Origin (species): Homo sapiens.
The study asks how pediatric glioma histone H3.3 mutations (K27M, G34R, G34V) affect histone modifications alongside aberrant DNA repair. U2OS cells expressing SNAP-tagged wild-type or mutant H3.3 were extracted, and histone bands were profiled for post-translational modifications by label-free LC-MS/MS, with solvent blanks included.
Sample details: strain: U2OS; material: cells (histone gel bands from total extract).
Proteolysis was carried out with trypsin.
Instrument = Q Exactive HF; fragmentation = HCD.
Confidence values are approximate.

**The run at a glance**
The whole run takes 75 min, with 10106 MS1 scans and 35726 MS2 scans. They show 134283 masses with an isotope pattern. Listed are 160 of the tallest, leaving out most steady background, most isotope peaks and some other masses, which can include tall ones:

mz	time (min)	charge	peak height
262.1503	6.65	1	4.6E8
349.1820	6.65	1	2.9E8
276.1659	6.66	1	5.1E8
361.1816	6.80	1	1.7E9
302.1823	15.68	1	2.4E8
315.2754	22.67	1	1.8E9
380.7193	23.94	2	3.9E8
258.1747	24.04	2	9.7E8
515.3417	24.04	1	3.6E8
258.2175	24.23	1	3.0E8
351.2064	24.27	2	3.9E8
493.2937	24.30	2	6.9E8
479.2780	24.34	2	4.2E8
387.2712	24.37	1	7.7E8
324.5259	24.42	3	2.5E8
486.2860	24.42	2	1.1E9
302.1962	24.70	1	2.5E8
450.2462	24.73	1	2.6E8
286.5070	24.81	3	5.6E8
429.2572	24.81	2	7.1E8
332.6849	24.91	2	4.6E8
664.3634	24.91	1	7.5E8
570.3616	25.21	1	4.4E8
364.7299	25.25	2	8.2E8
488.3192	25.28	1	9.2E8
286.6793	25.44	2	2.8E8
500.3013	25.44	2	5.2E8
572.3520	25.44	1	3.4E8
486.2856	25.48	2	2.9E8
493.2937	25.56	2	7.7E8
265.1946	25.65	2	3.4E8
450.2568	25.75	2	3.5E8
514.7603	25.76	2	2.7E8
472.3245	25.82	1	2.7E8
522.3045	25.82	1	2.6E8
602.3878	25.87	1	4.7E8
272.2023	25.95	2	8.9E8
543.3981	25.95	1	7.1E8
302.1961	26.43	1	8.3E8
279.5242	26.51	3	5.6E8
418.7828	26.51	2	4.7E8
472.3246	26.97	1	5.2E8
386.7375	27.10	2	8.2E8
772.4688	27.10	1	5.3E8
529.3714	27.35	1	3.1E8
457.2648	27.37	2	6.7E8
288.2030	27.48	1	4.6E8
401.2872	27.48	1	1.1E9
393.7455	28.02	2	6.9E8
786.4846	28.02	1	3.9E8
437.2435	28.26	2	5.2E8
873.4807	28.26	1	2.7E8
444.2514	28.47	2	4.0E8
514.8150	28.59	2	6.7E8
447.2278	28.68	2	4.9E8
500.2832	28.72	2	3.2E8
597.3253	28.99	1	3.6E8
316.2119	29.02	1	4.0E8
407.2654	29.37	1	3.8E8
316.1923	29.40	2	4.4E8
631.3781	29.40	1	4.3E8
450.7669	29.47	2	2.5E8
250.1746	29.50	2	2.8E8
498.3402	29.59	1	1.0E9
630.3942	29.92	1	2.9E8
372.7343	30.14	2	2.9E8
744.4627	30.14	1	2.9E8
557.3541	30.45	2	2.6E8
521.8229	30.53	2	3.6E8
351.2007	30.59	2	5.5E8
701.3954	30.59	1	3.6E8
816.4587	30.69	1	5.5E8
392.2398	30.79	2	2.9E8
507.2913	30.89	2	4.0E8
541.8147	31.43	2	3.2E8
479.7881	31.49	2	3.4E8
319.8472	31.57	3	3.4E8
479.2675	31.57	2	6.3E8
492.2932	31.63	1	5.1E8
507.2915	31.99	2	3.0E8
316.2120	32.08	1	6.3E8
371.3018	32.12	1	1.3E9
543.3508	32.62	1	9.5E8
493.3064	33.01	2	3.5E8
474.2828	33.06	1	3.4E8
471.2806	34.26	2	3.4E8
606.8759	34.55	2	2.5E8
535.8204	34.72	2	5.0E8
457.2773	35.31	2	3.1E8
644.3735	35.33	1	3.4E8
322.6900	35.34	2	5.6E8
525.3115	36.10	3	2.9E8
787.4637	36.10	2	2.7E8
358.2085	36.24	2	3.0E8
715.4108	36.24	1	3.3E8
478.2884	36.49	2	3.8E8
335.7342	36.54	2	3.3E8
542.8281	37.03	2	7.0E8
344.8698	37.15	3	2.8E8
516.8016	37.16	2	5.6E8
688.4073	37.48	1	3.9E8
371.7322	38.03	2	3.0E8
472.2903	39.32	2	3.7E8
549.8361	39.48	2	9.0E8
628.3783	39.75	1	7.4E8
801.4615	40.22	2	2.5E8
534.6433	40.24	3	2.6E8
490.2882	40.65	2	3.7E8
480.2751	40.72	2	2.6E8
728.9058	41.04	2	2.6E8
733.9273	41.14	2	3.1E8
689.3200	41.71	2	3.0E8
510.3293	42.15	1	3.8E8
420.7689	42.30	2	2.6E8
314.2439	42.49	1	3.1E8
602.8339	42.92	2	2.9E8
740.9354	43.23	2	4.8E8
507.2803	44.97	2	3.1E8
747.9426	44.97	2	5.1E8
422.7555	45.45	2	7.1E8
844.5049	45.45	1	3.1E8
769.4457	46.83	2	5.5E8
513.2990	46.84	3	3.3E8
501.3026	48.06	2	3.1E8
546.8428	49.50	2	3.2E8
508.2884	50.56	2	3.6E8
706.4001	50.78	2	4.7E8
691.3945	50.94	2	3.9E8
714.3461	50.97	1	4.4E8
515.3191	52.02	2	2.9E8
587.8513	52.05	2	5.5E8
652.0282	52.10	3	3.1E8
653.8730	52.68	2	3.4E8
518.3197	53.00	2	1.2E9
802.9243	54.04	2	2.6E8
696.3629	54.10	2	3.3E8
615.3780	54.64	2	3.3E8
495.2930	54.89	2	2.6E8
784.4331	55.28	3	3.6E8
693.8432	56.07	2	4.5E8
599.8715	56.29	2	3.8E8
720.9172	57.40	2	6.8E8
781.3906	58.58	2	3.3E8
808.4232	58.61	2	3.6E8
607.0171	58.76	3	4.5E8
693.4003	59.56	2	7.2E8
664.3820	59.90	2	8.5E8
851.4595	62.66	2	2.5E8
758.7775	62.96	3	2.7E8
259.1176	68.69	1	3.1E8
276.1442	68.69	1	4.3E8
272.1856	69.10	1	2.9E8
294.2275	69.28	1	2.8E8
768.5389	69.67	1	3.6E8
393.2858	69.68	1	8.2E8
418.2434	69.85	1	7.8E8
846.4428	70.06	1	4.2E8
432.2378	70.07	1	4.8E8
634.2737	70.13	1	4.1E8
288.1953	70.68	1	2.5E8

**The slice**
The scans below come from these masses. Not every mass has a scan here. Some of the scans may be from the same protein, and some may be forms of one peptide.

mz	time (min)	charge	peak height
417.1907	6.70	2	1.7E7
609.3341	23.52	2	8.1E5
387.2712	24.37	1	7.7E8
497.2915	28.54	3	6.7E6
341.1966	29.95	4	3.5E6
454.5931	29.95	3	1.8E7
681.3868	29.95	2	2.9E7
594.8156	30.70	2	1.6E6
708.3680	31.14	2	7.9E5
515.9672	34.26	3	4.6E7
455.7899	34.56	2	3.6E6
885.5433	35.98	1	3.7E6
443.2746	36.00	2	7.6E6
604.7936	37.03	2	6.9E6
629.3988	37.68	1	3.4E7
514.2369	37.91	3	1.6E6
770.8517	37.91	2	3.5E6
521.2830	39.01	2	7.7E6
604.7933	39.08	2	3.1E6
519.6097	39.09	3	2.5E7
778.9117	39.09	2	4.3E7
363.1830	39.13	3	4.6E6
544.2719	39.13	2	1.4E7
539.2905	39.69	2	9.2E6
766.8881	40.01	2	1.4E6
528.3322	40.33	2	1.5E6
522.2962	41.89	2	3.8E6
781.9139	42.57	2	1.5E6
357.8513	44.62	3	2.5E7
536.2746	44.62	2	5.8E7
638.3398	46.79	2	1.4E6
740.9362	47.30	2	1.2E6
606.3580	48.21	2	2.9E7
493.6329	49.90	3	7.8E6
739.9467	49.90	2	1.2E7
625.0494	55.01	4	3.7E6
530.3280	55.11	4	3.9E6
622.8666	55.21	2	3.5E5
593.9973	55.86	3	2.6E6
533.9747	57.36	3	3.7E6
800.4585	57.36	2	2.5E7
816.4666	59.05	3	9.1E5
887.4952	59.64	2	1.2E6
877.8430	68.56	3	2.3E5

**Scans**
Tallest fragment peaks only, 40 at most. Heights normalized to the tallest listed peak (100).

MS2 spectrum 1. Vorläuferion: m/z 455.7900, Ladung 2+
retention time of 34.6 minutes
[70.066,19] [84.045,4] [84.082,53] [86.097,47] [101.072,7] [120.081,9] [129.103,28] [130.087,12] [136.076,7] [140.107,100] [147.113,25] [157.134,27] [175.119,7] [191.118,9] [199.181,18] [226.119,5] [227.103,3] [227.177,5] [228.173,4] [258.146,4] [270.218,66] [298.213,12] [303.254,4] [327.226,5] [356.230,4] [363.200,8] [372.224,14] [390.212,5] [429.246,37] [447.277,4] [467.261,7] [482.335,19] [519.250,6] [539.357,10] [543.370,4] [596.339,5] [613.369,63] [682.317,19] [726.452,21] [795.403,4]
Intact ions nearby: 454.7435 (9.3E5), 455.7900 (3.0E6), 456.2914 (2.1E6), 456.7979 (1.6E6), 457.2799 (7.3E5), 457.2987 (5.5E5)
Shortlist:
1. K[Propionyl]LK[Propionyl]GPQK	90%
From: 6-phosphogluconate dehydrogenase, decarboxylating (PGD, P52209)
Assigned peaks: 70.066 [immonium P], 84.045 [immonium Q-NH3], 84.082 [immonium K-NH3], 86.097 [immonium L/I], 101.072 [immonium Q], 129.103 [y1-H2O], 130.087 [y1-NH3], 147.113 [y1], 157.134 [a1], 226.119 [int. PQ], 258.146 [y2-NH3], 270.218 [a2], 298.213 [b2], 372.224 [y3], 429.246 [y4], 447.277 [p-NH3++], 467.261 [int. K[Propionyl]GPQ], 482.335 [b3], 539.357 [b4], 596.339 [y5-NH3], 613.369 [y5], 726.452 [y6]

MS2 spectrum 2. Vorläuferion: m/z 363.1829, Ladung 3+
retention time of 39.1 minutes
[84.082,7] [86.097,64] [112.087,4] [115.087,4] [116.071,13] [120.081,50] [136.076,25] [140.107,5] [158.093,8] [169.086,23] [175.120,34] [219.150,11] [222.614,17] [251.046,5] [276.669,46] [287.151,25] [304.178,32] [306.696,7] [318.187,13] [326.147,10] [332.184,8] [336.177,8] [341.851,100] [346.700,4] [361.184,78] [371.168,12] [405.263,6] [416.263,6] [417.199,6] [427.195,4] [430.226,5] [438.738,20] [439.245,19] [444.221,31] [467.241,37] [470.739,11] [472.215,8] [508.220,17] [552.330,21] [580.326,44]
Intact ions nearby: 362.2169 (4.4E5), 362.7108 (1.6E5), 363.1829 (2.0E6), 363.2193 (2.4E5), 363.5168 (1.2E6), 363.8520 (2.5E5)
Shortlist:
1. FRYLM[Oxidation]GER	99%
From: L-lactate dehydrogenase A chain (LDHA, P00338)
Assigned peaks: 86.097 [immonium L/I], 112.087 [immonium R-NH3], 120.081 [immonium F], 136.076 [immonium Y], 158.093 [y1-NH3], 175.120 [y1], 287.151 [b2-NH3], 304.178 [b2], 341.851 [p-CH4SO+++], 361.184 [y3], 438.738 [y7-CH4SO++], 439.245 [a3], 444.221 [y4-CH4SO], 467.241 [b3], 470.739 [y7++], 508.220 [y4], 552.330 [a4], 580.326 [b4]

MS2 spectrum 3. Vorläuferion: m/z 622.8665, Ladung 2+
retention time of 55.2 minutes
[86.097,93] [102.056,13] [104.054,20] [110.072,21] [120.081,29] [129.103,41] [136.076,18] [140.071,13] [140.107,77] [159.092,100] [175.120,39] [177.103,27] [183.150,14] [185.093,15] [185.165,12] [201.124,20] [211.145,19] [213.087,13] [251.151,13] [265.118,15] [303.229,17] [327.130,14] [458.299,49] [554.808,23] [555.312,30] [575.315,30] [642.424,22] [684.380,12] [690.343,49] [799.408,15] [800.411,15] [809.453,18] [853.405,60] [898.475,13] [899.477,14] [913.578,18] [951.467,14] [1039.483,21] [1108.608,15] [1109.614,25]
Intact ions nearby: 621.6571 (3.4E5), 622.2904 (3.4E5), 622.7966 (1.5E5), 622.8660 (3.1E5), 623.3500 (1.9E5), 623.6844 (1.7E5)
Shortlist:
1. LSMSK[Propionyl]ALPLTK	40%
2. other	60%
From: Polymerase delta-interacting protein 3 (POLDIP3, Q9BY77), if the peptide is right
Assigned peaks: 86.097 [immonium L/I], 104.054 [immonium M], 129.103 [y1-H2O], 201.124 [b2], 458.299 [y4], 642.424 [y6], 913.578 [y8]

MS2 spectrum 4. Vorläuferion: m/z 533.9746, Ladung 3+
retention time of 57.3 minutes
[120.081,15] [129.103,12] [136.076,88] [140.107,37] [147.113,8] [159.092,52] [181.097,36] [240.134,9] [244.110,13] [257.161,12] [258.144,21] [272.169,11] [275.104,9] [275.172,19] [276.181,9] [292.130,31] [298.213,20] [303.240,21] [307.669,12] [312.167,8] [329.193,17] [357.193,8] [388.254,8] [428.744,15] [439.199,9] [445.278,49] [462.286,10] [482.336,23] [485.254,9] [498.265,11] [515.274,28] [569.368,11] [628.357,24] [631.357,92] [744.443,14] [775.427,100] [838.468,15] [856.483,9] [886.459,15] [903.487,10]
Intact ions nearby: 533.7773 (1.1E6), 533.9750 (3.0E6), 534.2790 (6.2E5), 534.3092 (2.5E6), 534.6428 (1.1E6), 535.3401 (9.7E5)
Shortlist:
1. LK[Propionyl]K[Propionyl]SADTLWGIQK	85%
2. other	15%
From: L-lactate dehydrogenase A chain (LDHA, P00338)
Assigned peaks: 129.103 [y1-H2O], 147.113 [y1], 159.092 [immonium W], 244.110 [int. WG], 257.161 [y2-H2O], 258.144 [y2-NH3], 275.172 [y2], 276.181 [b4-H2O++], 298.213 [b2], 307.669 [y5-NH3++], 357.193 [int. LWG], 388.254 [y3], 428.744 [b7++], 445.278 [y4], 482.336 [b3], 485.254 [int. WGIQ], 569.368 [b4], 631.357 [y5], 744.443 [y6], 838.468 [b7-H2O], 856.483 [b7]

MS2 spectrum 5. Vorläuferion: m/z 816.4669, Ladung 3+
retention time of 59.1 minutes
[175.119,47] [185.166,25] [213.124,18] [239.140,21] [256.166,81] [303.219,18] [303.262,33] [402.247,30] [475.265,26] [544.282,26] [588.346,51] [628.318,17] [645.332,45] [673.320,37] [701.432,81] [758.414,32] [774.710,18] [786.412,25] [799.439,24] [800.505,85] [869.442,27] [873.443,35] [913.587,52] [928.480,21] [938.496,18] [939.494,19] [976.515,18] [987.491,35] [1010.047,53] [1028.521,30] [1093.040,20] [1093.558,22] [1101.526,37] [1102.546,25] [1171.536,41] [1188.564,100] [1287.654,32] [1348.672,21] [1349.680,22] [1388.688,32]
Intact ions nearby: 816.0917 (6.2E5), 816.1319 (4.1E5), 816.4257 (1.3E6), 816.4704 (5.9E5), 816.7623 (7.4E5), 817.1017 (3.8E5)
Shortlist:
1. IVSGKDYNVTANSK[Propionyl]LVIITAGAR isolated at M+1	40%
2. other	60%
From: L-lactate dehydrogenase A chain (LDHA, P00338), if the peptide is right
Assigned peaks: 175.119 [y1], 185.166 [a2], 475.265 [y5], 588.346 [y6], 701.432 [y7], 800.505 [y8], 913.587 [y9], 976.515 [b9], 1349.680 [b13]

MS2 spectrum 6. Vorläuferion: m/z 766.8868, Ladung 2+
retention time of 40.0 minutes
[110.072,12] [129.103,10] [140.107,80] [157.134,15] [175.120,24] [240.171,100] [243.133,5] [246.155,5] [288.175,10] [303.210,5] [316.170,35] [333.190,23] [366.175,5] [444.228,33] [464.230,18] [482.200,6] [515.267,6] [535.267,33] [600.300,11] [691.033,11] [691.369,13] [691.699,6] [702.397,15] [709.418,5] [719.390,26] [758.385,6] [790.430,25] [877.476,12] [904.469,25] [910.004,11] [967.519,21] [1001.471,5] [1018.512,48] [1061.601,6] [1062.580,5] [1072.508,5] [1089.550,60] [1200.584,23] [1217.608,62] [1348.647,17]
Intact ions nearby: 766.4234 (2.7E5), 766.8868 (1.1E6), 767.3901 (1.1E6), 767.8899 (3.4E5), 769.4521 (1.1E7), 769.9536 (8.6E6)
Shortlist:
1. K[Propionyl]MQANNAK[Propionyl]AMSAR	75%
2. [Propionyl]-KMQANNAK[Propionyl]AMSAR	15%
Positional isomers that this scan does not fully resolve.
From: Large ribosomal subunit protein eL29 (RPL29, P47914)
Assigned peaks (first sequence): 157.134 [a1], 175.120 [y1], 246.155 [y2], 288.175 [a2], 316.170 [b2], 333.190 [y3], 444.228 [b3], 464.230 [y4], 515.267 [b4], 535.267 [y5], 600.300 [y11-H2O++], 719.390 [y6], 790.430 [y7], 904.469 [y8], 1018.512 [y9], 1089.550 [y10], 1200.584 [b10], 1217.608 [y11], 1348.647 [y12]

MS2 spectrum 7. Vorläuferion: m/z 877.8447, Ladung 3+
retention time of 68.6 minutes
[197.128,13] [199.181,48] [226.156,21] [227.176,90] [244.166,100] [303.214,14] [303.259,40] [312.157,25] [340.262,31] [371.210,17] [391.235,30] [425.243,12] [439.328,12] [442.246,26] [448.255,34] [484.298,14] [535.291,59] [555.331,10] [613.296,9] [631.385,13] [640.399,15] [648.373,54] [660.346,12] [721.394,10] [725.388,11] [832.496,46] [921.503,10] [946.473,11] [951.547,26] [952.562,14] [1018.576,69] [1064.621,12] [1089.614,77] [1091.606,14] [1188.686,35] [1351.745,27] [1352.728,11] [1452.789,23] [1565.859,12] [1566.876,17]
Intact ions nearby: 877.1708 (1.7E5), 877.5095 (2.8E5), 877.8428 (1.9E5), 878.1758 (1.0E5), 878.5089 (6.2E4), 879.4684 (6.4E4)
Shortlist:
1. LLIVSNPVDILTYVAWK[Propionyl]ISGFPK isolated at M+2	90%
From: L-lactate dehydrogenase A chain (LDHA, P00338)
Assigned peaks: 197.128 [int. PV], 199.181 [a2], 226.156 [y2-H2O], 227.176 [b2], 244.166 [y2], 312.157 [int. PVD], 340.262 [b3], 371.210 [int. WK[Propionyl]], 391.235 [y3], 425.243 [int. PVDI], 439.328 [b4], 442.246 [int. AWK[Propionyl]], 448.255 [y4], 535.291 [y5], 555.331 [int. AWK[Propionyl]I], 640.399 [b6], 648.373 [y6], 832.496 [y7], 951.547 [b9], 1018.576 [y8], 1064.621 [b10], 1089.614 [y9], 1188.686 [y10], 1351.745 [y11], 1452.789 [y12], 1565.859 [y13]

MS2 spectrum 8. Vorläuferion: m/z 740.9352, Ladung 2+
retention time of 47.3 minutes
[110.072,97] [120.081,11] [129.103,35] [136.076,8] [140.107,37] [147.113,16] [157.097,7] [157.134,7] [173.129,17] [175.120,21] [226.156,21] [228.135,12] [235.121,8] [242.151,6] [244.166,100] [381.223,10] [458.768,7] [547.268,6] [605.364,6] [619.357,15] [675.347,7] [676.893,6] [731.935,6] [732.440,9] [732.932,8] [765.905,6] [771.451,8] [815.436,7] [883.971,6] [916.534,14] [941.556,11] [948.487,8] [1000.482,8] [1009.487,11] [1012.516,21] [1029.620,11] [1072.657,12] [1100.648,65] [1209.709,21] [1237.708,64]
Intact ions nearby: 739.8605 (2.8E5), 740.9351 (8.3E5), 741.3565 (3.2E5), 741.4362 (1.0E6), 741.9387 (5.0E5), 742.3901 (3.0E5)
Shortlist:
1. K[Propionyl]LDRLAYIAHPK	30%
2. other	70%
From: Large ribosomal subunit protein eL29 (RPL29, P47914), if the peptide is right
Assigned peaks: 110.072 [immonium H], 129.103 [y1-H2O], 136.076 [immonium Y], 147.113 [y1], 157.134 [a1], 226.156 [y2-H2O], 235.121 [int. HP], 244.166 [y2], 381.223 [y3], 458.768 [b7++], 619.357 [b10++], 731.935 [p-H2O++], 732.440 [p-H2O++ isotope], 916.534 [b7], 1029.620 [b8], 1072.657 [a9], 1100.648 [b9], 1209.709 [a10], 1237.708 [b10]

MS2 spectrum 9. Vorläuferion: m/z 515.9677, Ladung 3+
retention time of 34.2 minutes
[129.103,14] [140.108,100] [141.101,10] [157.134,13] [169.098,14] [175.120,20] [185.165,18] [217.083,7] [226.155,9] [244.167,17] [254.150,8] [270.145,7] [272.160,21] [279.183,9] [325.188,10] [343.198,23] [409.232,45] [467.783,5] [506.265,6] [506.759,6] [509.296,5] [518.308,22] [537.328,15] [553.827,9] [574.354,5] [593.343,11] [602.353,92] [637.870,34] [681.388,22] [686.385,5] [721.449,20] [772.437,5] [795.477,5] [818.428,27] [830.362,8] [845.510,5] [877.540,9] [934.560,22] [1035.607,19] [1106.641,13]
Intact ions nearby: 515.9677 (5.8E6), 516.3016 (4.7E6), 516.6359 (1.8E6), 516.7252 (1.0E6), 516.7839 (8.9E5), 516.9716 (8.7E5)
Shortlist:
1. K[Propionyl]SAPATGGVK[Propionyl]KPHR	65%
2. [Propionyl]-KSAPATGGVK[Propionyl]KPHR	15%
3. K[Propionyl]SAPATGGVKK[Propionyl]PHR	10%
Positional isomers that this scan does not fully resolve.
From: Histone H3.1 (H3C1, P68431) (or a close relative)
Assigned peaks (first sequence): 141.101 [int. AP-CO], 157.134 [a1], 169.098 [int. AP], 175.120 [y1], 226.155 [int. KP], 244.167 [a2], 254.150 [b2-H2O], 270.145 [int. PAT], 272.160 [b2], 325.188 [b3-H2O], 343.198 [b3], 409.232 [y3], 467.783 [y8++], 518.308 [y9++], 537.328 [y4], 553.827 [y10++], 593.343 [y11-H2O++], 602.353 [y11++], 637.870 [y12++], 681.388 [y13++], 721.449 [y5], 877.540 [y7], 934.560 [y8], 1035.607 [y9], 1106.641 [y10]

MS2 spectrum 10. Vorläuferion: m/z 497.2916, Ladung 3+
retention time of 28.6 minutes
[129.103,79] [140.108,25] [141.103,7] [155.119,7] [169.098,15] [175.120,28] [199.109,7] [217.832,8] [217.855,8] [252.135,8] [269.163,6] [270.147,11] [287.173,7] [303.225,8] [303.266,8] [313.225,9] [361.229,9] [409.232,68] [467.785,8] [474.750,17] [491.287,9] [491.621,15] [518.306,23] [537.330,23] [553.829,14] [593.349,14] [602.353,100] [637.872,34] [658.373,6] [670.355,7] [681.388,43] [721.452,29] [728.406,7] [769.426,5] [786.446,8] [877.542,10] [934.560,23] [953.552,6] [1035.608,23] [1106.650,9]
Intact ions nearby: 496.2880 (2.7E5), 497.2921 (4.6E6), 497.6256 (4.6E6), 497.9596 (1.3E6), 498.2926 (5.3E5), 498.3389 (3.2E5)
Shortlist:
1. KSAPATGGVKK[Propionyl]PHR	75%
2. KSAPATGGVK[Propionyl]KPHR	15%
Positional isomers that this scan does not fully resolve.
From: Histone H3.1 (H3C1, P68431) (or a close relative)
Assigned peaks (first sequence): 141.103 [int. AP-CO], 169.098 [int. AP], 175.120 [y1], 199.109 [b2-NH3], 269.163 [b3-H2O], 270.147 [b3-NH3], 287.173 [b3], 313.225 [int. KK[Propionyl]], 361.229 [y5++], 409.232 [y3], 467.785 [y8++], 491.287 [p-H2O+++], 491.621 [p-NH3+++], 518.306 [y9++], 553.829 [y10++], 593.349 [y4], 602.353 [y11++], 637.872 [y12++], 658.373 [b13++], 670.355 [b8], 681.388 [y13++], 721.452 [y5], 769.426 [b9], 877.542 [y7], 934.560 [y8], 1035.608 [y9], 1106.650 [y10]

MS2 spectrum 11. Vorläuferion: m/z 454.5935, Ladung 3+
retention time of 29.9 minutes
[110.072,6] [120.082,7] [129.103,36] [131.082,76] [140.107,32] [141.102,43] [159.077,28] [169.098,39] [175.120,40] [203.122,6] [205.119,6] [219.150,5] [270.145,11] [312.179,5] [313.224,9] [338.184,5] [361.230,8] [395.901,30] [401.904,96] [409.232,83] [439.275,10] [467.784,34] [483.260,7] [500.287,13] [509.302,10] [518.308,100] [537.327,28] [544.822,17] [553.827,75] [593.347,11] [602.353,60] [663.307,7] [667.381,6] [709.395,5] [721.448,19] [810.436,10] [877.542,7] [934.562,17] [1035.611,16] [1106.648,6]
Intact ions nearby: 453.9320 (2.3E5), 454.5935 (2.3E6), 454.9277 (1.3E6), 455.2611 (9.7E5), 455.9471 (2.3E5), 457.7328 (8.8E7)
Shortlist:
1. SAPATGGVK[Propionyl]KPHR	85%
2. other	15%
From: Histone H3.1 (H3C1, P68431) (or a close relative)
Assigned peaks: 110.072 [immonium H], 131.082 [a2], 141.102 [int. AP-CO], 159.077 [b2], 169.098 [int. AP], 175.120 [y1], 205.119 [y3++], 270.145 [int. PAT], 312.179 [y2], 313.224 [int. K[Propionyl]K], 361.230 [y5++], 401.904 [y11+++], 409.232 [y3], 439.275 [y7++], 467.784 [y8++], 483.260 [int. PATGGV], 509.302 [y9-H2O++], 518.308 [y9++], 537.327 [y4], 544.822 [y10-H2O++], 553.827 [y10++], 593.347 [y11-H2O++], 602.353 [y11++], 721.448 [y5], 877.542 [y7], 934.562 [y8], 1035.611 [y9], 1106.648 [y10]

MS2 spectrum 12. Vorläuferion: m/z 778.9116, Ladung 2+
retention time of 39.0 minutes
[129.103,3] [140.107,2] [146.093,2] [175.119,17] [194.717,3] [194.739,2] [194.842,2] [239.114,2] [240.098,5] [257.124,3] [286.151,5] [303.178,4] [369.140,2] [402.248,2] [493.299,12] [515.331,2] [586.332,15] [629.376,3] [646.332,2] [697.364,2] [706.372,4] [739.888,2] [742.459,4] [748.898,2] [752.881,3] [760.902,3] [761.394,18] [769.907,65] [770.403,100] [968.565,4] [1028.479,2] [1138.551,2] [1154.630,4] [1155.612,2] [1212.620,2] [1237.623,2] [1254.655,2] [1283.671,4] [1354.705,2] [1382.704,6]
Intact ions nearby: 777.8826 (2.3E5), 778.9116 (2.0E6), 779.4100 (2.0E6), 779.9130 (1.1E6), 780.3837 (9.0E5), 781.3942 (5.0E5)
Shortlist:
1. QQEGESRLNLVQR	99%
From: L-lactate dehydrogenase A chain (LDHA, P00338) (or a close relative)
Assigned peaks: 175.119 [y1], 239.114 [b2-H2O], 240.098 [b2-NH3], 257.124 [b2], 286.151 [y2-NH3], 303.178 [y2], 369.140 [b3-NH3], 402.248 [y3], 493.299 [y8++], 515.331 [y4], 586.332 [y10++], 629.376 [y5], 706.372 [y12-NH3++], 742.459 [y6], 769.907 [p-H2O++], 770.403 [p-NH3++], 968.565 [y8-NH3], 1138.551 [b10-NH3], 1154.630 [y10-NH3], 1237.623 [b11-NH3], 1254.655 [b11], 1283.671 [y11-NH3], 1354.705 [a12], 1382.704 [b12]

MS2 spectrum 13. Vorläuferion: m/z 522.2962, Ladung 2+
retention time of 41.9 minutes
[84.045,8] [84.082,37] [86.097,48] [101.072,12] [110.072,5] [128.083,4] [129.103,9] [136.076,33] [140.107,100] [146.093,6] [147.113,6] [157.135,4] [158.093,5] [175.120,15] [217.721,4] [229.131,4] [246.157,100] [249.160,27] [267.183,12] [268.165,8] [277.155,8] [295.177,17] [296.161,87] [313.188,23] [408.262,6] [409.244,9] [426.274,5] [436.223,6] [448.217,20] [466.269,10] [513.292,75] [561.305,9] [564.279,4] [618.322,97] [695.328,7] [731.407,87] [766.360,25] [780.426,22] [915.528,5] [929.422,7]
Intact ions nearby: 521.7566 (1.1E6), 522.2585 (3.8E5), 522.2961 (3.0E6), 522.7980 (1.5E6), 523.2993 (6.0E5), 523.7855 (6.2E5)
Shortlist:
1. QK[Propionyl]IGLSDAR	90%
From: Polymerase delta-interacting protein 3 (POLDIP3, Q9BY77)
Assigned peaks: 84.045 [immonium Q-NH3], 86.097 [immonium L/I], 101.072 [a1], 158.093 [y1-NH3], 175.120 [y1], 229.131 [y2-NH3], 246.157 [y2], 295.177 [b2-H2O], 296.161 [b2-NH3], 313.188 [b2], 408.262 [b3-H2O], 409.244 [b3-NH3], 426.274 [b3], 448.217 [y4], 466.269 [b4-NH3], 513.292 [p-H2O++], 561.305 [y5], 618.322 [y6], 731.407 [y7], 780.426 [b7-H2O], 915.528 [y8]

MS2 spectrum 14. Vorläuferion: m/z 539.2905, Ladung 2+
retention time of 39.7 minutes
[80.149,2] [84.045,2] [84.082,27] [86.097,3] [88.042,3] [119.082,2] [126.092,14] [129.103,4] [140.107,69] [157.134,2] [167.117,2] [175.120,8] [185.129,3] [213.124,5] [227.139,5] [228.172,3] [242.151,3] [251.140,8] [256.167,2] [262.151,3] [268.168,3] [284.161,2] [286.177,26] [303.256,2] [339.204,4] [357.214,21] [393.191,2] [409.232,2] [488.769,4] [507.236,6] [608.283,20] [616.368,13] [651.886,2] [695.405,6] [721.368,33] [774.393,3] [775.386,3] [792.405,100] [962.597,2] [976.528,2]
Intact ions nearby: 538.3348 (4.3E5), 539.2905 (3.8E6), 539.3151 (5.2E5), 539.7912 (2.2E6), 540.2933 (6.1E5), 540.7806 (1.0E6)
Shortlist:
1. TK[Propionyl]ALTNMSR	90%
From: Polymerase delta-interacting protein 3 (POLDIP3, Q9BY77)
Assigned peaks: 86.097 [immonium L/I], 157.134 [int. AL-CO], 175.120 [y1], 185.129 [int. AL], 227.139 [b4-NH3++], 228.172 [int. K[Propionyl]A-CO], 256.167 [int. K[Propionyl]A], 262.151 [y2], 268.168 [b2-H2O], 286.177 [b2], 339.204 [b3-H2O], 357.214 [b3], 393.191 [y3], 488.769 [y8++], 507.236 [y4], 608.283 [y5], 721.368 [y6], 774.393 [y7-H2O], 775.386 [y7-NH3], 792.405 [y7], 976.528 [y8]

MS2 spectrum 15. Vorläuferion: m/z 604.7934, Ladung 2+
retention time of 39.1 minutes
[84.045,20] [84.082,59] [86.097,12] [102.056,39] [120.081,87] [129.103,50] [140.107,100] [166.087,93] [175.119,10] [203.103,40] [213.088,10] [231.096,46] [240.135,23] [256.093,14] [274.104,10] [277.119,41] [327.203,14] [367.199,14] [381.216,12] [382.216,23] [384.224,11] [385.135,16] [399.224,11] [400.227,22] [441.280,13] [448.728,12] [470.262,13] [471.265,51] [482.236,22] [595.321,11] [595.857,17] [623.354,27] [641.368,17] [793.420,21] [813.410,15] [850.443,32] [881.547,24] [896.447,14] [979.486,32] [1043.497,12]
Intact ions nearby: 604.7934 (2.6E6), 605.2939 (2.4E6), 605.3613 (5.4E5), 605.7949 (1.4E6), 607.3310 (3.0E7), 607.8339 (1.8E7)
Shortlist:
1. EKQAK[Propionyl]GDTEF	40%
2. other	60%
From: Calcyclin-binding protein (CACYBP, Q9HB71), if the peptide is right
Assigned peaks: 84.045 [immonium E-H2O], 84.082 [immonium K-NH3], 102.056 [a1], 120.081 [immonium F], 166.087 [y1], 240.135 [b2-H2O], 256.093 [int. GDT-H2O], 274.104 [int. GDT], 277.119 [y2-H2O], 384.224 [int. QAK[Propionyl]], 448.728 [b8-H2O++], 623.354 [b5-H2O], 641.368 [b5], 813.410 [b7], 896.447 [b8-H2O], 1043.497 [b9]

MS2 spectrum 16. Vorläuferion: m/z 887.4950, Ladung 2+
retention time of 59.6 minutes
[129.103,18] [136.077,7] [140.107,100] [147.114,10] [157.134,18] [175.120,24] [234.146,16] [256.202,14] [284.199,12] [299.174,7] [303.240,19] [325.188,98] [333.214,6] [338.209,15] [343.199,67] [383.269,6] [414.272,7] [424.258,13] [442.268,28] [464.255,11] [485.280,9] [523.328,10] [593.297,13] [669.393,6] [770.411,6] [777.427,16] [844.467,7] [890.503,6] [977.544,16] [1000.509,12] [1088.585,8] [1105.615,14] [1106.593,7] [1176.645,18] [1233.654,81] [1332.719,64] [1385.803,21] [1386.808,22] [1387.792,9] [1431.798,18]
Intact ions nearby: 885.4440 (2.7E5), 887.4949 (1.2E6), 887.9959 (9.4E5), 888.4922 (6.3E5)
Shortlist:
1. GTK[Propionyl]VVGAQSLK[Propionyl]EMVSK	90%
From: 6-phosphogluconate dehydrogenase, decarboxylating (PGD, P52209)
Assigned peaks: 129.103 [y1-H2O], 147.114 [y1], 234.146 [y2], 256.202 [int. K[Propionyl]V-CO], 284.199 [int. K[Propionyl]V], 325.188 [b3-H2O], 333.214 [y3], 343.199 [b3], 383.269 [int. K[Propionyl]VV], 414.272 [a4], 424.258 [b4-H2O], 442.268 [b4], 464.255 [y4], 523.328 [b5-H2O], 593.297 [y5], 669.393 [b7], 777.427 [y6], 890.503 [y7], 977.544 [y8], 1088.585 [y9-NH3], 1176.645 [y10], 1233.654 [y11], 1332.719 [y12], 1431.798 [y13]

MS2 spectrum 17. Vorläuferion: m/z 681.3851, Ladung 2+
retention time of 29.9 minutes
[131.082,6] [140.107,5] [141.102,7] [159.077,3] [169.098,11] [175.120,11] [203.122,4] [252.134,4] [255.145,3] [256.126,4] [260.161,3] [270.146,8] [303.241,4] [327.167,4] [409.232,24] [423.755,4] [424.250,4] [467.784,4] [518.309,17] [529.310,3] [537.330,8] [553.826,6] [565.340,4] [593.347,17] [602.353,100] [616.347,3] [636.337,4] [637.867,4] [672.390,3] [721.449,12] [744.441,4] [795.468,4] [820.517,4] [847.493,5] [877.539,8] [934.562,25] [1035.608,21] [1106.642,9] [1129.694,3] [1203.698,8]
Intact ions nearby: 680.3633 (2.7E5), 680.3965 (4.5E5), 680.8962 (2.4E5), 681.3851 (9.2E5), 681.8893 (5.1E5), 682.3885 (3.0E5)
Same neutral mass as scan 11, at another charge and at about the same time. Recurring here: scan 11's y7, y8, y8++, y9, y9++, y10, y10++ and y11++.
Shortlist:
1. SAPATGGVK[Propionyl]KPHR	55%
2. SAPATGGVKK[Propionyl]PHR	35%
Positional isomers that this scan does not fully resolve.
From: Histone H3.1 (H3C1, P68431) (or a close relative)
Assigned peaks (first sequence): 131.082 [a2], 141.102 [int. AP-CO], 159.077 [b2], 169.098 [int. AP], 175.120 [y1], 252.134 [int. PAT-H2O], 256.126 [b3], 270.146 [int. PAT], 327.167 [b4], 409.232 [y3], 467.784 [y8++], 518.309 [y9++], 537.330 [y4], 553.826 [y10++], 593.347 [y11-H2O++], 602.353 [y11++], 637.867 [y12++], 721.449 [y5], 820.517 [y6], 877.539 [y7], 934.562 [y8], 1035.608 [y9], 1106.642 [y10], 1203.698 [y11]

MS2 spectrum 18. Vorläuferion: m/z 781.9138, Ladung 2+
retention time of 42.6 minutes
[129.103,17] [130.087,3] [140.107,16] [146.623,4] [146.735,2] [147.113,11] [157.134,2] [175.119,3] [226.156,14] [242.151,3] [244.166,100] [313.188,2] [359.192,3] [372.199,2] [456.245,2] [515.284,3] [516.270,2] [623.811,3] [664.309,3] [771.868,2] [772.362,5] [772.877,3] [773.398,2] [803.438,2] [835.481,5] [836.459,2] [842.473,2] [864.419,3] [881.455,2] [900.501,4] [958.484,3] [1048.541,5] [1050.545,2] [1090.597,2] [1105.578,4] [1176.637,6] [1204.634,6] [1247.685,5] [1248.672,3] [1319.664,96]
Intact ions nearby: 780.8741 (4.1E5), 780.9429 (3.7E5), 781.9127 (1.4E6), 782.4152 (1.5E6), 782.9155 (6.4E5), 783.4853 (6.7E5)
Shortlist:
1. SQRYESLK[Propionyl]GVDPK	90%
From: Large ribosomal subunit protein eL29 (RPL29, P47914)
Assigned peaks: 129.103 [y1-H2O], 130.087 [y1-NH3], 147.113 [y1], 226.156 [y2-H2O], 242.151 [int. K[Propionyl]G], 244.166 [y2], 359.192 [y3], 372.199 [b3], 456.245 [int. K[Propionyl]GVD], 515.284 [y5], 516.270 [b8-NH3++], 664.309 [b5], 773.398 [p-NH3++], 864.419 [b7], 1048.541 [b8], 1105.578 [b9], 1176.637 [a10], 1204.634 [b10], 1319.664 [b11]

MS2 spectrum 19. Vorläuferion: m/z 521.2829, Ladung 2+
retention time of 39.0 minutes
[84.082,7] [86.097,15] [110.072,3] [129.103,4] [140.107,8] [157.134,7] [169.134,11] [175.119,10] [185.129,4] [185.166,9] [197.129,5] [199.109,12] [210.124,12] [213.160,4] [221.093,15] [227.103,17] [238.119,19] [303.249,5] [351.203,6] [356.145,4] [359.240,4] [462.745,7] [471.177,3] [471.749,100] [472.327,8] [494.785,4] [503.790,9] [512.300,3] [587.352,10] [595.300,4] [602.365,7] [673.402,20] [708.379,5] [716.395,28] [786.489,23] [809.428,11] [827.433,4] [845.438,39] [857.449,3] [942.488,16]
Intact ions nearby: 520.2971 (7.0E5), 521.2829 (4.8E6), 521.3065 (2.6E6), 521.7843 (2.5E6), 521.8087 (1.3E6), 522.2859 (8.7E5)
Shortlist:
1. VPEEDLK[Propionyl]R	90%
From: T-complex protein 1 subunit eta (CCT7, Q99832)
Assigned peaks: 86.097 [immonium L/I], 169.134 [a2], 175.119 [y1], 197.129 [b2], 199.109 [int. PE-CO], 227.103 [int. PE], 356.145 [int. PEE], 359.240 [y2], 462.745 [y7-H2O++], 471.177 [int. PEED], 471.749 [y7++], 472.327 [y3], 587.352 [y4], 716.395 [y5], 827.433 [y6-H2O], 845.438 [y6], 942.488 [y7]

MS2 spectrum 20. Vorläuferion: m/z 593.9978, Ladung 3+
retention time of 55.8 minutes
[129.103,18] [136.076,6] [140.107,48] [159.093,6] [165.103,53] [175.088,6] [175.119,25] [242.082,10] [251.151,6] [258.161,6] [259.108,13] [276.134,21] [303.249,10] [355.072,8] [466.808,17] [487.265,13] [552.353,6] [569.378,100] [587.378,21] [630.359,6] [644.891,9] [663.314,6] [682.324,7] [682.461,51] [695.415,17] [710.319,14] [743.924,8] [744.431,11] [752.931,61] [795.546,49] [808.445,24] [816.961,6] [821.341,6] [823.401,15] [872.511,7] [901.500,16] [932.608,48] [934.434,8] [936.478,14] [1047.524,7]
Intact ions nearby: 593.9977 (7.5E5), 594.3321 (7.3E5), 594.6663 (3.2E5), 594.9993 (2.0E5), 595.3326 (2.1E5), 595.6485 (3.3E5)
Shortlist:
1. FQDTDGK[Propionyl]HLLPK[Propionyl]IR	90%
From: 6-phosphogluconate dehydrogenase, decarboxylating (PGD, P52209)
Assigned peaks: 175.119 [y1], 251.151 [int. HL], 259.108 [b2-NH3], 276.134 [b2], 466.808 [y7++], 552.353 [y4-NH3], 569.378 [y4], 587.378 [y9++], 644.891 [y10++], 682.461 [y5], 695.415 [y11++], 743.924 [y12-H2O++], 744.431 [y12-H2O++ isotope], 752.931 [y12++], 795.546 [y6], 808.445 [y13-NH3++], 816.961 [y13++], 932.608 [y7]

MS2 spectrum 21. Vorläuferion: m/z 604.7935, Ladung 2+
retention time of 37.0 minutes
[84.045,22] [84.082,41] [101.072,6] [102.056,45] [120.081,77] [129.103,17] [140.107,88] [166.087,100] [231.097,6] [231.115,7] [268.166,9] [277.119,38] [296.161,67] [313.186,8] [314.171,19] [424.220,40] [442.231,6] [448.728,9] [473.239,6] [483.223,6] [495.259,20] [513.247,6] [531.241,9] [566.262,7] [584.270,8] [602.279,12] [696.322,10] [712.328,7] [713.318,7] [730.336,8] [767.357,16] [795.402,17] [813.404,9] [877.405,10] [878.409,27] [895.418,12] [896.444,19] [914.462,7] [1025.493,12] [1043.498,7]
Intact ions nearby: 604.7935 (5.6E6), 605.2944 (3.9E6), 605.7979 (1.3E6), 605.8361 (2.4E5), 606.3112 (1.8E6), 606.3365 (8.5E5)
Shortlist:
1. EK[Propionyl]QAKGDTEF	90%
From: Calcyclin-binding protein (CACYBP, Q9HB71)
Assigned peaks: 84.045 [immonium E-H2O], 84.082 [immonium K-NH3], 101.072 [immonium Q], 102.056 [a1], 120.081 [immonium F], 166.087 [y1], 231.097 [int. TE], 277.119 [y2-H2O], 296.161 [b2-H2O], 313.186 [int. K[Propionyl]Q], 314.171 [b2], 424.220 [b3-H2O], 442.231 [b3], 448.728 [b8-H2O++], 495.259 [b4-H2O], 513.247 [b9-H2O++], 696.322 [y6], 767.357 [y7], 795.402 [b7-H2O], 813.404 [b7], 877.405 [y8-H2O], 895.418 [y8], 896.444 [b8-H2O], 914.462 [b8], 1025.493 [b9-H2O], 1043.498 [b9]

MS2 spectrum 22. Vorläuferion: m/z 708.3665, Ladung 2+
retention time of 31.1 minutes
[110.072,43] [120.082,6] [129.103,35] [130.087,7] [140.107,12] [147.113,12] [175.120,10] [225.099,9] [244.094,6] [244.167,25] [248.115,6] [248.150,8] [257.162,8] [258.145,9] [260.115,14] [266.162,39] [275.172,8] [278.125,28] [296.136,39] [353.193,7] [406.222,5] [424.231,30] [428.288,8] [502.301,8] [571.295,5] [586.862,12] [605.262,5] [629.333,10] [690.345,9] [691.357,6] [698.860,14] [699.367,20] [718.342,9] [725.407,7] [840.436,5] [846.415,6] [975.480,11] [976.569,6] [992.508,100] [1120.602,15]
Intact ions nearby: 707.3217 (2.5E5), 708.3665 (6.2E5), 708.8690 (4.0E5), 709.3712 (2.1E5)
Shortlist:
1. ASHKPTYENLQK	99%
From: ADP-ribose glycohydrolase OARD1 (OARD1, Q9Y530)
Assigned peaks: 110.072 [immonium H], 129.103 [y1-H2O], 130.087 [y1-NH3], 147.113 [y1], 225.099 [int. SH], 244.094 [int. EN], 257.162 [y2-H2O], 258.145 [y2-NH3], 266.162 [int. HK], 275.172 [y2], 278.125 [b3-H2O], 296.136 [b3], 353.193 [int. SHK], 406.222 [b4-H2O], 424.231 [b4], 502.301 [y4], 605.262 [int. PTYEN], 629.333 [y10++], 699.367 [p-H2O++], 718.342 [int. PTYENL], 975.480 [y8-NH3], 992.508 [y8], 1120.602 [y9]

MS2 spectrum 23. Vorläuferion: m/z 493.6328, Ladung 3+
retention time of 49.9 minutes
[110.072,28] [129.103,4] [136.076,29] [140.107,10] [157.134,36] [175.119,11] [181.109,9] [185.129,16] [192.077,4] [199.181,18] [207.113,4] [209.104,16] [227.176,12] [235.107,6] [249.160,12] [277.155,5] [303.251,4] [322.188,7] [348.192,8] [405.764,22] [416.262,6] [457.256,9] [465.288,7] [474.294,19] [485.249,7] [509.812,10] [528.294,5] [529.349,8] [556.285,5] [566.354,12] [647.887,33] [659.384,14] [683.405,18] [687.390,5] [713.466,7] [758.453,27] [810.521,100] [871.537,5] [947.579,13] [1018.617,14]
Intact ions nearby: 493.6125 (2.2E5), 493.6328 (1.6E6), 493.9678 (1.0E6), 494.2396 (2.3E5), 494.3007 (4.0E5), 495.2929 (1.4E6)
Shortlist:
1. LAYIAHPK[Propionyl]LGK[Propionyl]R	90%
From: Large ribosomal subunit protein eL29 (RPL29, P47914)
Assigned peaks: 110.072 [immonium H], 136.076 [immonium Y], 157.134 [a2], 175.119 [y1], 181.109 [int. AH-CO], 185.129 [b2], 207.113 [int. AY-CO], 209.104 [int. AH], 235.107 [int. AY], 249.160 [int. YI-CO], 277.155 [int. YI], 322.188 [int. IAH], 348.192 [b3], 405.764 [y6++], 416.262 [y3], 474.294 [y7++], 485.249 [int. YIAH], 509.812 [y8++], 529.349 [y4], 566.354 [y9++], 647.887 [y10++], 683.405 [y11++], 713.466 [y5], 810.521 [y6], 947.579 [y7], 1018.617 [y8]

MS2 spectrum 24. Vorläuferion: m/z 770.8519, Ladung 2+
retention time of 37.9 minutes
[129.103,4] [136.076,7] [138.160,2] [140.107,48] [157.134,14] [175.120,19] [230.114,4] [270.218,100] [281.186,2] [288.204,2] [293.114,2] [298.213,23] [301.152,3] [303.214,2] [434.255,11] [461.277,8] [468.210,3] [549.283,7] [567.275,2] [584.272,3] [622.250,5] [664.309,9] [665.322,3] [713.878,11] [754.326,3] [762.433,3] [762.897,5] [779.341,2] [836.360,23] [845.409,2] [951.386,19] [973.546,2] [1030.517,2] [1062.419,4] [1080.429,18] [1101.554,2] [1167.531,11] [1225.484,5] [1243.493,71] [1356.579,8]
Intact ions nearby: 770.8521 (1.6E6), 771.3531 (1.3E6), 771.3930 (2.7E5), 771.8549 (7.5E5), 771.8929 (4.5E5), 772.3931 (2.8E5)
Shortlist:
1. K[Propionyl]IYEDGDDDMKR	85%
2. other	15%
From: Calcyclin-binding protein (CACYBP, Q9HB71)
Assigned peaks: 136.076 [immonium Y], 157.134 [a1], 175.120 [y1], 270.218 [a2], 281.186 [b2-NH3], 293.114 [int. YE], 298.213 [b2], 303.214 [y2], 434.255 [y3], 461.277 [b3], 549.283 [y4], 622.250 [y10++], 664.309 [y5], 779.341 [y6], 836.360 [y7], 951.386 [y8], 1062.419 [y9-H2O], 1080.429 [y9], 1225.484 [y10-H2O], 1243.493 [y10], 1356.579 [y11]

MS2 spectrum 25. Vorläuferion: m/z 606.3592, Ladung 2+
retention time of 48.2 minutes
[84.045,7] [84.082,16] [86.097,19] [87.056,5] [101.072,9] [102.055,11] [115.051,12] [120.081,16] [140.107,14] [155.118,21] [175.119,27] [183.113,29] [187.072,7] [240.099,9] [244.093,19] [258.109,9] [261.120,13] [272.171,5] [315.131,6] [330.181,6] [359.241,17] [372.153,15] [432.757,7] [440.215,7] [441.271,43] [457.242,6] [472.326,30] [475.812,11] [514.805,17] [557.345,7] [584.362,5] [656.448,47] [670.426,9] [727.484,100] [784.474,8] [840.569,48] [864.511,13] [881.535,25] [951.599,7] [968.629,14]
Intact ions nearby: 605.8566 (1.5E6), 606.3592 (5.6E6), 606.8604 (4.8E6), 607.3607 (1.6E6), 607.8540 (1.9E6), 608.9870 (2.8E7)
Shortlist:
1. GGEQLAK[Propionyl]LK[Propionyl]R	90%
From: V-type proton ATPase subunit D (ATP6V1D, Q9Y5K8)
Assigned peaks: 84.045 [immonium E-H2O], 86.097 [immonium L/I], 87.056 [a2], 101.072 [immonium Q], 102.055 [immonium E], 115.051 [b2], 175.119 [y1], 187.072 [int. GE], 240.099 [int. EQ-H2O], 244.093 [b3], 258.109 [int. EQ], 315.131 [int. GEQ], 359.241 [y2], 372.153 [b4], 472.326 [y3], 656.448 [y4], 727.484 [y5], 840.569 [y6], 951.599 [y7-NH3], 968.629 [y7]

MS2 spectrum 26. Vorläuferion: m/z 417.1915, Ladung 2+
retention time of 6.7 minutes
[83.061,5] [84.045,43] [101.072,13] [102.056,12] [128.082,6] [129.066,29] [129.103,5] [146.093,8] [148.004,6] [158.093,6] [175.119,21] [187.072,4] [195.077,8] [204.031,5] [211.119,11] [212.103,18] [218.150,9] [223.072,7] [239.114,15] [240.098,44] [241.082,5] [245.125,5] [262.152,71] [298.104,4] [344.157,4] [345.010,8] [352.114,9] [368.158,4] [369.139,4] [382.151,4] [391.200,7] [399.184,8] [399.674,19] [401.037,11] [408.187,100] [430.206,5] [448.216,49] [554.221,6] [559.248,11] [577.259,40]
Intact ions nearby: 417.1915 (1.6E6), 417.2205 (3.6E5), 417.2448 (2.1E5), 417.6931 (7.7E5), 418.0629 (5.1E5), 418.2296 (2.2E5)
Shortlist:
1. QQEGESR	99%
From: L-lactate dehydrogenase A chain (LDHA, P00338) (or a close relative)
Assigned peaks: 84.045 [immonium E-H2O], 101.072 [a1], 102.056 [immonium E], 158.093 [y1-NH3], 175.119 [y1], 187.072 [int. EG], 239.114 [b2-H2O], 240.098 [b2-NH3], 245.125 [y2-NH3], 262.152 [y2], 344.157 [y6-H2O++], 368.158 [b3-H2O], 369.139 [b3-NH3], 408.187 [p-H2O++], 430.206 [y4-H2O], 448.216 [y4], 554.221 [b5-H2O], 559.248 [y5-H2O], 577.259 [y5]

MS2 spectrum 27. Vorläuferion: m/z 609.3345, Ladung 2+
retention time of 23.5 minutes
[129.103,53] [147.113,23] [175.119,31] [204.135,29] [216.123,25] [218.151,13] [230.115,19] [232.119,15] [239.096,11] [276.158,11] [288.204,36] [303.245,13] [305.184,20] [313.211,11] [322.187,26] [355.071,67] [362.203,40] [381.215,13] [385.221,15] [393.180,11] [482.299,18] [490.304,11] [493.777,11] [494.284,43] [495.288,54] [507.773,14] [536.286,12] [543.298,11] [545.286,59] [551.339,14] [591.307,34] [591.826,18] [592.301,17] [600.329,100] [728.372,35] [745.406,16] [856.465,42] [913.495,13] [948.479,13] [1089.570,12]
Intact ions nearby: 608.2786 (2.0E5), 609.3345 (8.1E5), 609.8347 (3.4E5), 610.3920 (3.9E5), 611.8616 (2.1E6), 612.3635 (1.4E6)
Shortlist:
1. IRDSAGQKGTGK	99%
From: 6-phosphogluconate dehydrogenase, decarboxylating (PGD, P52209)
Assigned peaks: 129.103 [y1-H2O], 147.113 [y1], 204.135 [y2], 305.184 [y3], 362.203 [y4], 385.221 [b3], 490.304 [y5], 507.773 [b10++], 536.286 [b11++], 543.298 [b5], 600.329 [p-H2O++], 728.372 [b7], 856.465 [b8], 913.495 [b9], 948.479 [y10]

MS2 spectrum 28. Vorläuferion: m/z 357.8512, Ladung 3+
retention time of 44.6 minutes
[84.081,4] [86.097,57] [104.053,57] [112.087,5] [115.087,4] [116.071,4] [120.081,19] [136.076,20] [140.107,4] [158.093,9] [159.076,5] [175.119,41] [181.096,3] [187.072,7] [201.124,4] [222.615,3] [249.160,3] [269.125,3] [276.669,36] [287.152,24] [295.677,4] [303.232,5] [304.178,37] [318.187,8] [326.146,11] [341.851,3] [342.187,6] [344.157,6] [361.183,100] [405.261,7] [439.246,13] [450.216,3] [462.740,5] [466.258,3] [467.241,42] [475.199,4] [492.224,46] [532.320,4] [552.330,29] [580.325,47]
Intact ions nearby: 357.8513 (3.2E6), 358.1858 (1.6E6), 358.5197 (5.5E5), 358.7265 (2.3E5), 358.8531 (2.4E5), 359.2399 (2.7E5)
Against scan 2, this peptide measures about 16.00 Da lighter. Recurring here: that scan's b2, b3, b4, y1 and y3. Shifted by that mass, divided by the ion's charge: that scan's y4 to 492.224, y7++ to 462.740.
Shortlist:
1. FRYLMGER	99%
From: L-lactate dehydrogenase A chain (LDHA, P00338)
Assigned peaks: 86.097 [immonium L/I], 104.053 [immonium M], 112.087 [immonium R-NH3], 120.081 [immonium F], 136.076 [immonium Y], 158.093 [y1-NH3], 159.076 [int. GE-CO], 175.119 [y1], 181.096 [y3++], 187.072 [int. GE], 287.152 [b2-NH3], 304.178 [b2], 344.157 [y3-NH3], 361.183 [y3], 439.246 [a3], 450.216 [b3-NH3], 462.740 [y7++], 467.241 [b3], 475.199 [y4-NH3], 492.224 [y4], 552.330 [a4], 580.325 [b4]

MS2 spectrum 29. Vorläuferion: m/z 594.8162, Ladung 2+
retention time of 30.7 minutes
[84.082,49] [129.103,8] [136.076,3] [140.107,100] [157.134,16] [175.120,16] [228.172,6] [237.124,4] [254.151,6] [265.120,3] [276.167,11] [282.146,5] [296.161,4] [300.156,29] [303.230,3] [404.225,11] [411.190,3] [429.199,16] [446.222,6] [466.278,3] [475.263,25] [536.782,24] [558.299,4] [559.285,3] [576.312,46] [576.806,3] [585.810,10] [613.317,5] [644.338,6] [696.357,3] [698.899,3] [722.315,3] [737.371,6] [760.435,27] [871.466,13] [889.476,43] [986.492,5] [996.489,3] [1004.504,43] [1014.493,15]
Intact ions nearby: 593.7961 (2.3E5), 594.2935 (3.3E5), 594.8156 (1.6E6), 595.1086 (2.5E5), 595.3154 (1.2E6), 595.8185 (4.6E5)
Shortlist:
1. K[Propionyl]DEK[Propionyl]TAQTR	80%
2. [Propionyl]-KDEK[Propionyl]TAQTR	5%
Positional isomers that this scan does not fully resolve.
From: Protein kinase C and casein kinase substrate in neurons protein 3 (PACSIN3, Q9UKS6)
Assigned peaks (first sequence): 157.134 [a1], 175.120 [y1], 276.167 [y2], 282.146 [b2-H2O], 300.156 [b2], 404.225 [y3], 411.190 [b3-H2O], 429.199 [b3], 475.263 [y4], 558.299 [y5-H2O], 559.285 [y5-NH3], 576.312 [y5], 585.810 [p-H2O++], 613.317 [b4], 696.357 [b5-H2O], 760.435 [y6], 871.466 [y7-H2O], 889.476 [y7], 986.492 [y8-H2O], 1004.504 [y8]

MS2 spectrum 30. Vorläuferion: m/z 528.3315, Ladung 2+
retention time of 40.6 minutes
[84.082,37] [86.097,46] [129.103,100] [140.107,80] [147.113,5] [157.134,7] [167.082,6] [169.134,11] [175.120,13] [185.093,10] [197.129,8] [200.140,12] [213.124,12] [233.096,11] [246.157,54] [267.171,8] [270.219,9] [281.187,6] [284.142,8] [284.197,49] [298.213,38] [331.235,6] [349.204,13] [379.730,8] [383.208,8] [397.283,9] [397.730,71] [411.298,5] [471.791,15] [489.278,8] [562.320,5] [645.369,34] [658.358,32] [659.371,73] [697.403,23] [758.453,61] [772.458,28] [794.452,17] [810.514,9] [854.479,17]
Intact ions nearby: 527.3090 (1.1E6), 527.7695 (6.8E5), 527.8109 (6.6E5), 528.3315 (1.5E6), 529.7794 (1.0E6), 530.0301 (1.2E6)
Shortlist:
1. LK[Propionyl]LGVKDAR	90%
From: Polymerase delta-interacting protein 3 (POLDIP3, Q9BY77)
Assigned peaks: 84.082 [immonium K-NH3], 86.097 [immonium L/I], 175.120 [y1], 246.157 [y2], 270.219 [a2], 281.187 [b2-NH3], 284.197 [b5++], 298.213 [b2], 379.730 [y7++], 411.298 [b3], 471.791 [y8++], 489.278 [y4], 645.369 [y6], 758.453 [y7], 810.514 [b7]

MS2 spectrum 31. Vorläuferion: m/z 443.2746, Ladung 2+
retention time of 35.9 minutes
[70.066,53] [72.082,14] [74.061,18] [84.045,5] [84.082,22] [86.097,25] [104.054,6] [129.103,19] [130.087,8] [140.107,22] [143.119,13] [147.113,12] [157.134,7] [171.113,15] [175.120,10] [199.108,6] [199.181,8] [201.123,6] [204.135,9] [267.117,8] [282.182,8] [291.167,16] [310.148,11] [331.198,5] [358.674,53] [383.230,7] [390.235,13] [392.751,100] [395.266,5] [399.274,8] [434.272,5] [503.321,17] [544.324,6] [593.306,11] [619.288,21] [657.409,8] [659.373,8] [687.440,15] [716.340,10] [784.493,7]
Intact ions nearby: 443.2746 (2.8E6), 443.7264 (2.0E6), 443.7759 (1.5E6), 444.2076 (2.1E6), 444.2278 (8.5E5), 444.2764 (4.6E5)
Shortlist:
1. TPK[Propionyl]IVSGK	90%
From: L-lactate dehydrogenase A chain (LDHA, P00338)
Assigned peaks: 70.066 [immonium P], 72.082 [immonium V], 74.061 [a1], 84.082 [immonium K-NH3], 86.097 [immonium L/I], 129.103 [y1-H2O], 130.087 [y1-NH3], 147.113 [y1], 171.113 [a2], 199.108 [b2], 204.135 [y2], 282.182 [int. PK[Propionyl]], 291.167 [y3], 383.230 [b3], 390.235 [y4], 392.751 [y7++], 395.266 [int. PK[Propionyl]I], 434.272 [p-H2O++], 503.321 [y5], 687.440 [y6], 784.493 [y7]

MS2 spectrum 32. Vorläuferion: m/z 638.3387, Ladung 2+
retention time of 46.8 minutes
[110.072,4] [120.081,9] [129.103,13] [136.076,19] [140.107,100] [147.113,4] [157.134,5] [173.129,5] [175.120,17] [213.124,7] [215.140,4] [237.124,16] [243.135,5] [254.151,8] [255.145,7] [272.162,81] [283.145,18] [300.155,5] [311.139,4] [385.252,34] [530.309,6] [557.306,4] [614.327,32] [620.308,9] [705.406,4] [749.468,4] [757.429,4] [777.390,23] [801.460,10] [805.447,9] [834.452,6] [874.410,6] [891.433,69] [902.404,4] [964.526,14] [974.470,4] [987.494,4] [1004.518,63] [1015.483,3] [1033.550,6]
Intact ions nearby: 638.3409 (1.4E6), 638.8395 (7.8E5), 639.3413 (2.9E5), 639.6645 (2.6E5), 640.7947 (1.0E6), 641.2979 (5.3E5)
Shortlist:
1. SK[Propionyl]INYGGDIPR	90%
From: SEC14-like protein 2 (SEC14L2, O76054)
Assigned peaks: 136.076 [immonium Y], 175.120 [y1], 254.151 [b2-H2O], 255.145 [y2-NH3], 272.162 [b2], 385.252 [b3], 557.306 [y5], 614.327 [y6], 777.390 [y7], 874.410 [b8-NH3], 891.433 [b8], 987.494 [b9-NH3], 1004.518 [b9]

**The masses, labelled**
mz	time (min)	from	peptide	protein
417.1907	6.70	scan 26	QQEGESR	LDHA (or a close relative)
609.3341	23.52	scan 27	IRDSAGQKGTGK	PGD
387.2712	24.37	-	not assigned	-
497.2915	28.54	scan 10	KSAPATGGVKK[Propionyl]PHR (site uncertain)	H3C1 (or a close relative)
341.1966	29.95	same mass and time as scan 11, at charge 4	SAPATGGVK[Propionyl]KPHR	H3C1 (or a close relative)
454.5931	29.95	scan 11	SAPATGGVK[Propionyl]KPHR	H3C1 (or a close relative)
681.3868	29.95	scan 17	SAPATGGVK[Propionyl]KPHR (site uncertain)	H3C1 (or a close relative)
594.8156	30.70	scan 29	K[Propionyl]DEK[Propionyl]TAQTR (site uncertain)	PACSIN3
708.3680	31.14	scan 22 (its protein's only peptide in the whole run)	ASHKPTYENLQK	OARD1 (rests on one peptide)
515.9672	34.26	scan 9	K[Propionyl]SAPATGGVK[Propionyl]KPHR (site uncertain)	H3C1 (or a close relative)
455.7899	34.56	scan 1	K[Propionyl]LK[Propionyl]GPQK	PGD
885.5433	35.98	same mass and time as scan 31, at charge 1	TPK[Propionyl]IVSGK	LDHA
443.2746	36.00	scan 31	TPK[Propionyl]IVSGK	LDHA
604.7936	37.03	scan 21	EK[Propionyl]QAKGDTEF	CACYBP
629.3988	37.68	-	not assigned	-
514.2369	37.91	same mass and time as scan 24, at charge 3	K[Propionyl]IYEDGDDDMKR	CACYBP
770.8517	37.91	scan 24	K[Propionyl]IYEDGDDDMKR	CACYBP
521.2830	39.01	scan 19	VPEEDLK[Propionyl]R	CCT7
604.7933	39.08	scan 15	EKQAK[Propionyl]GDTEF (only a guess)	CACYBP, if the peptide is right
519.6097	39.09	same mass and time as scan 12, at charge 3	QQEGESRLNLVQR	LDHA (or a close relative)
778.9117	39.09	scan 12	QQEGESRLNLVQR	LDHA (or a close relative)
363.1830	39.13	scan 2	FRYLM[Oxidation]GER	LDHA
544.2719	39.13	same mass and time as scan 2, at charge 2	FRYLM[Oxidation]GER	LDHA
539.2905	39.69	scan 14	TK[Propionyl]ALTNMSR	POLDIP3
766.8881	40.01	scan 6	K[Propionyl]MQANNAK[Propionyl]AMSAR (site uncertain)	RPL29
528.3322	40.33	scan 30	LK[Propionyl]LGVKDAR	POLDIP3
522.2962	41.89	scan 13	QK[Propionyl]IGLSDAR	POLDIP3
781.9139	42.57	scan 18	SQRYESLK[Propionyl]GVDPK	RPL29
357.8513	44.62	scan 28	FRYLMGER	LDHA
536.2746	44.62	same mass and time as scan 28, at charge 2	FRYLMGER	LDHA
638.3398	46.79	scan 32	SK[Propionyl]INYGGDIPR	SEC14L2
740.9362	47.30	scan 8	K[Propionyl]LDRLAYIAHPK (only a guess)	RPL29, if the peptide is right
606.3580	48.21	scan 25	GGEQLAK[Propionyl]LK[Propionyl]R	ATP6V1D
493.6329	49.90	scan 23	LAYIAHPK[Propionyl]LGK[Propionyl]R	RPL29
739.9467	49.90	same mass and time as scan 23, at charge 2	LAYIAHPK[Propionyl]LGK[Propionyl]R	RPL29
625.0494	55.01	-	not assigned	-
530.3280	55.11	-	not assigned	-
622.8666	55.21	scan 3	LSMSK[Propionyl]ALPLTK (only a guess)	POLDIP3, if the peptide is right
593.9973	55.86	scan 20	FQDTDGK[Propionyl]HLLPK[Propionyl]IR	PGD
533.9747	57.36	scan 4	LK[Propionyl]K[Propionyl]SADTLWGIQK	LDHA
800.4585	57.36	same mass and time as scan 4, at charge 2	LK[Propionyl]K[Propionyl]SADTLWGIQK	LDHA
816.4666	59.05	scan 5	IVSGKDYNVTANSK[Propionyl]LVIITAGAR isolated at M+1 (only a guess)	LDHA, if the peptide is right
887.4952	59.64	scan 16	GTK[Propionyl]VVGAQSLK[Propionyl]EMVSK	PGD
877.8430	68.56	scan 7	LLIVSNPVDILTYVAWK[Propionyl]ISGFPK isolated at M+2	LDHA

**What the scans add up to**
- Scans 1, 16, 20 and 27: 4 peptides of 6-phosphogluconate dehydrogenase, decarboxylating (PGD, P52209). These scans cover residues 49-64, 242-265 and 303-309 of its 483 residues.
- Scans 2, 4, 7, 12, 26, 28 and 31: 6 peptides of L-lactate dehydrogenase A chain (LDHA, P00338). These scans cover residues 74-81, 100-112, 133-155, 170-177 and 316-328 of its 332 residues. 2 of the peptides could also come from a close relative. Scan 5 may belong here too.
- Scans 6, 18 and 23: 3 peptides of Large ribosomal subunit protein eL29 (RPL29, P47914). These scans cover residues 26-38, 56-68 and 96-107 of its 159 residues. Scan 8 may belong here too.
- Scans 9, 10, 11 and 17: 2 peptides of Histone H3.1 (H3C1, P68431). These scans cover residues 28-41 of its 136 residues. Each could also come from a close relative.
- Scans 13, 14 and 30: 3 peptides of Polymerase delta-interacting protein 3 (POLDIP3, Q9BY77). These scans cover residues 58-75 and 247-255 of its 421 residues. Scan 3 may belong here too.
- Scans 21 and 24: 2 peptides of Calcyclin-binding protein (CACYBP, Q9HB71). These scans cover residues 197-208 and 219-228 of its 228 residues. Scan 15 may belong here too.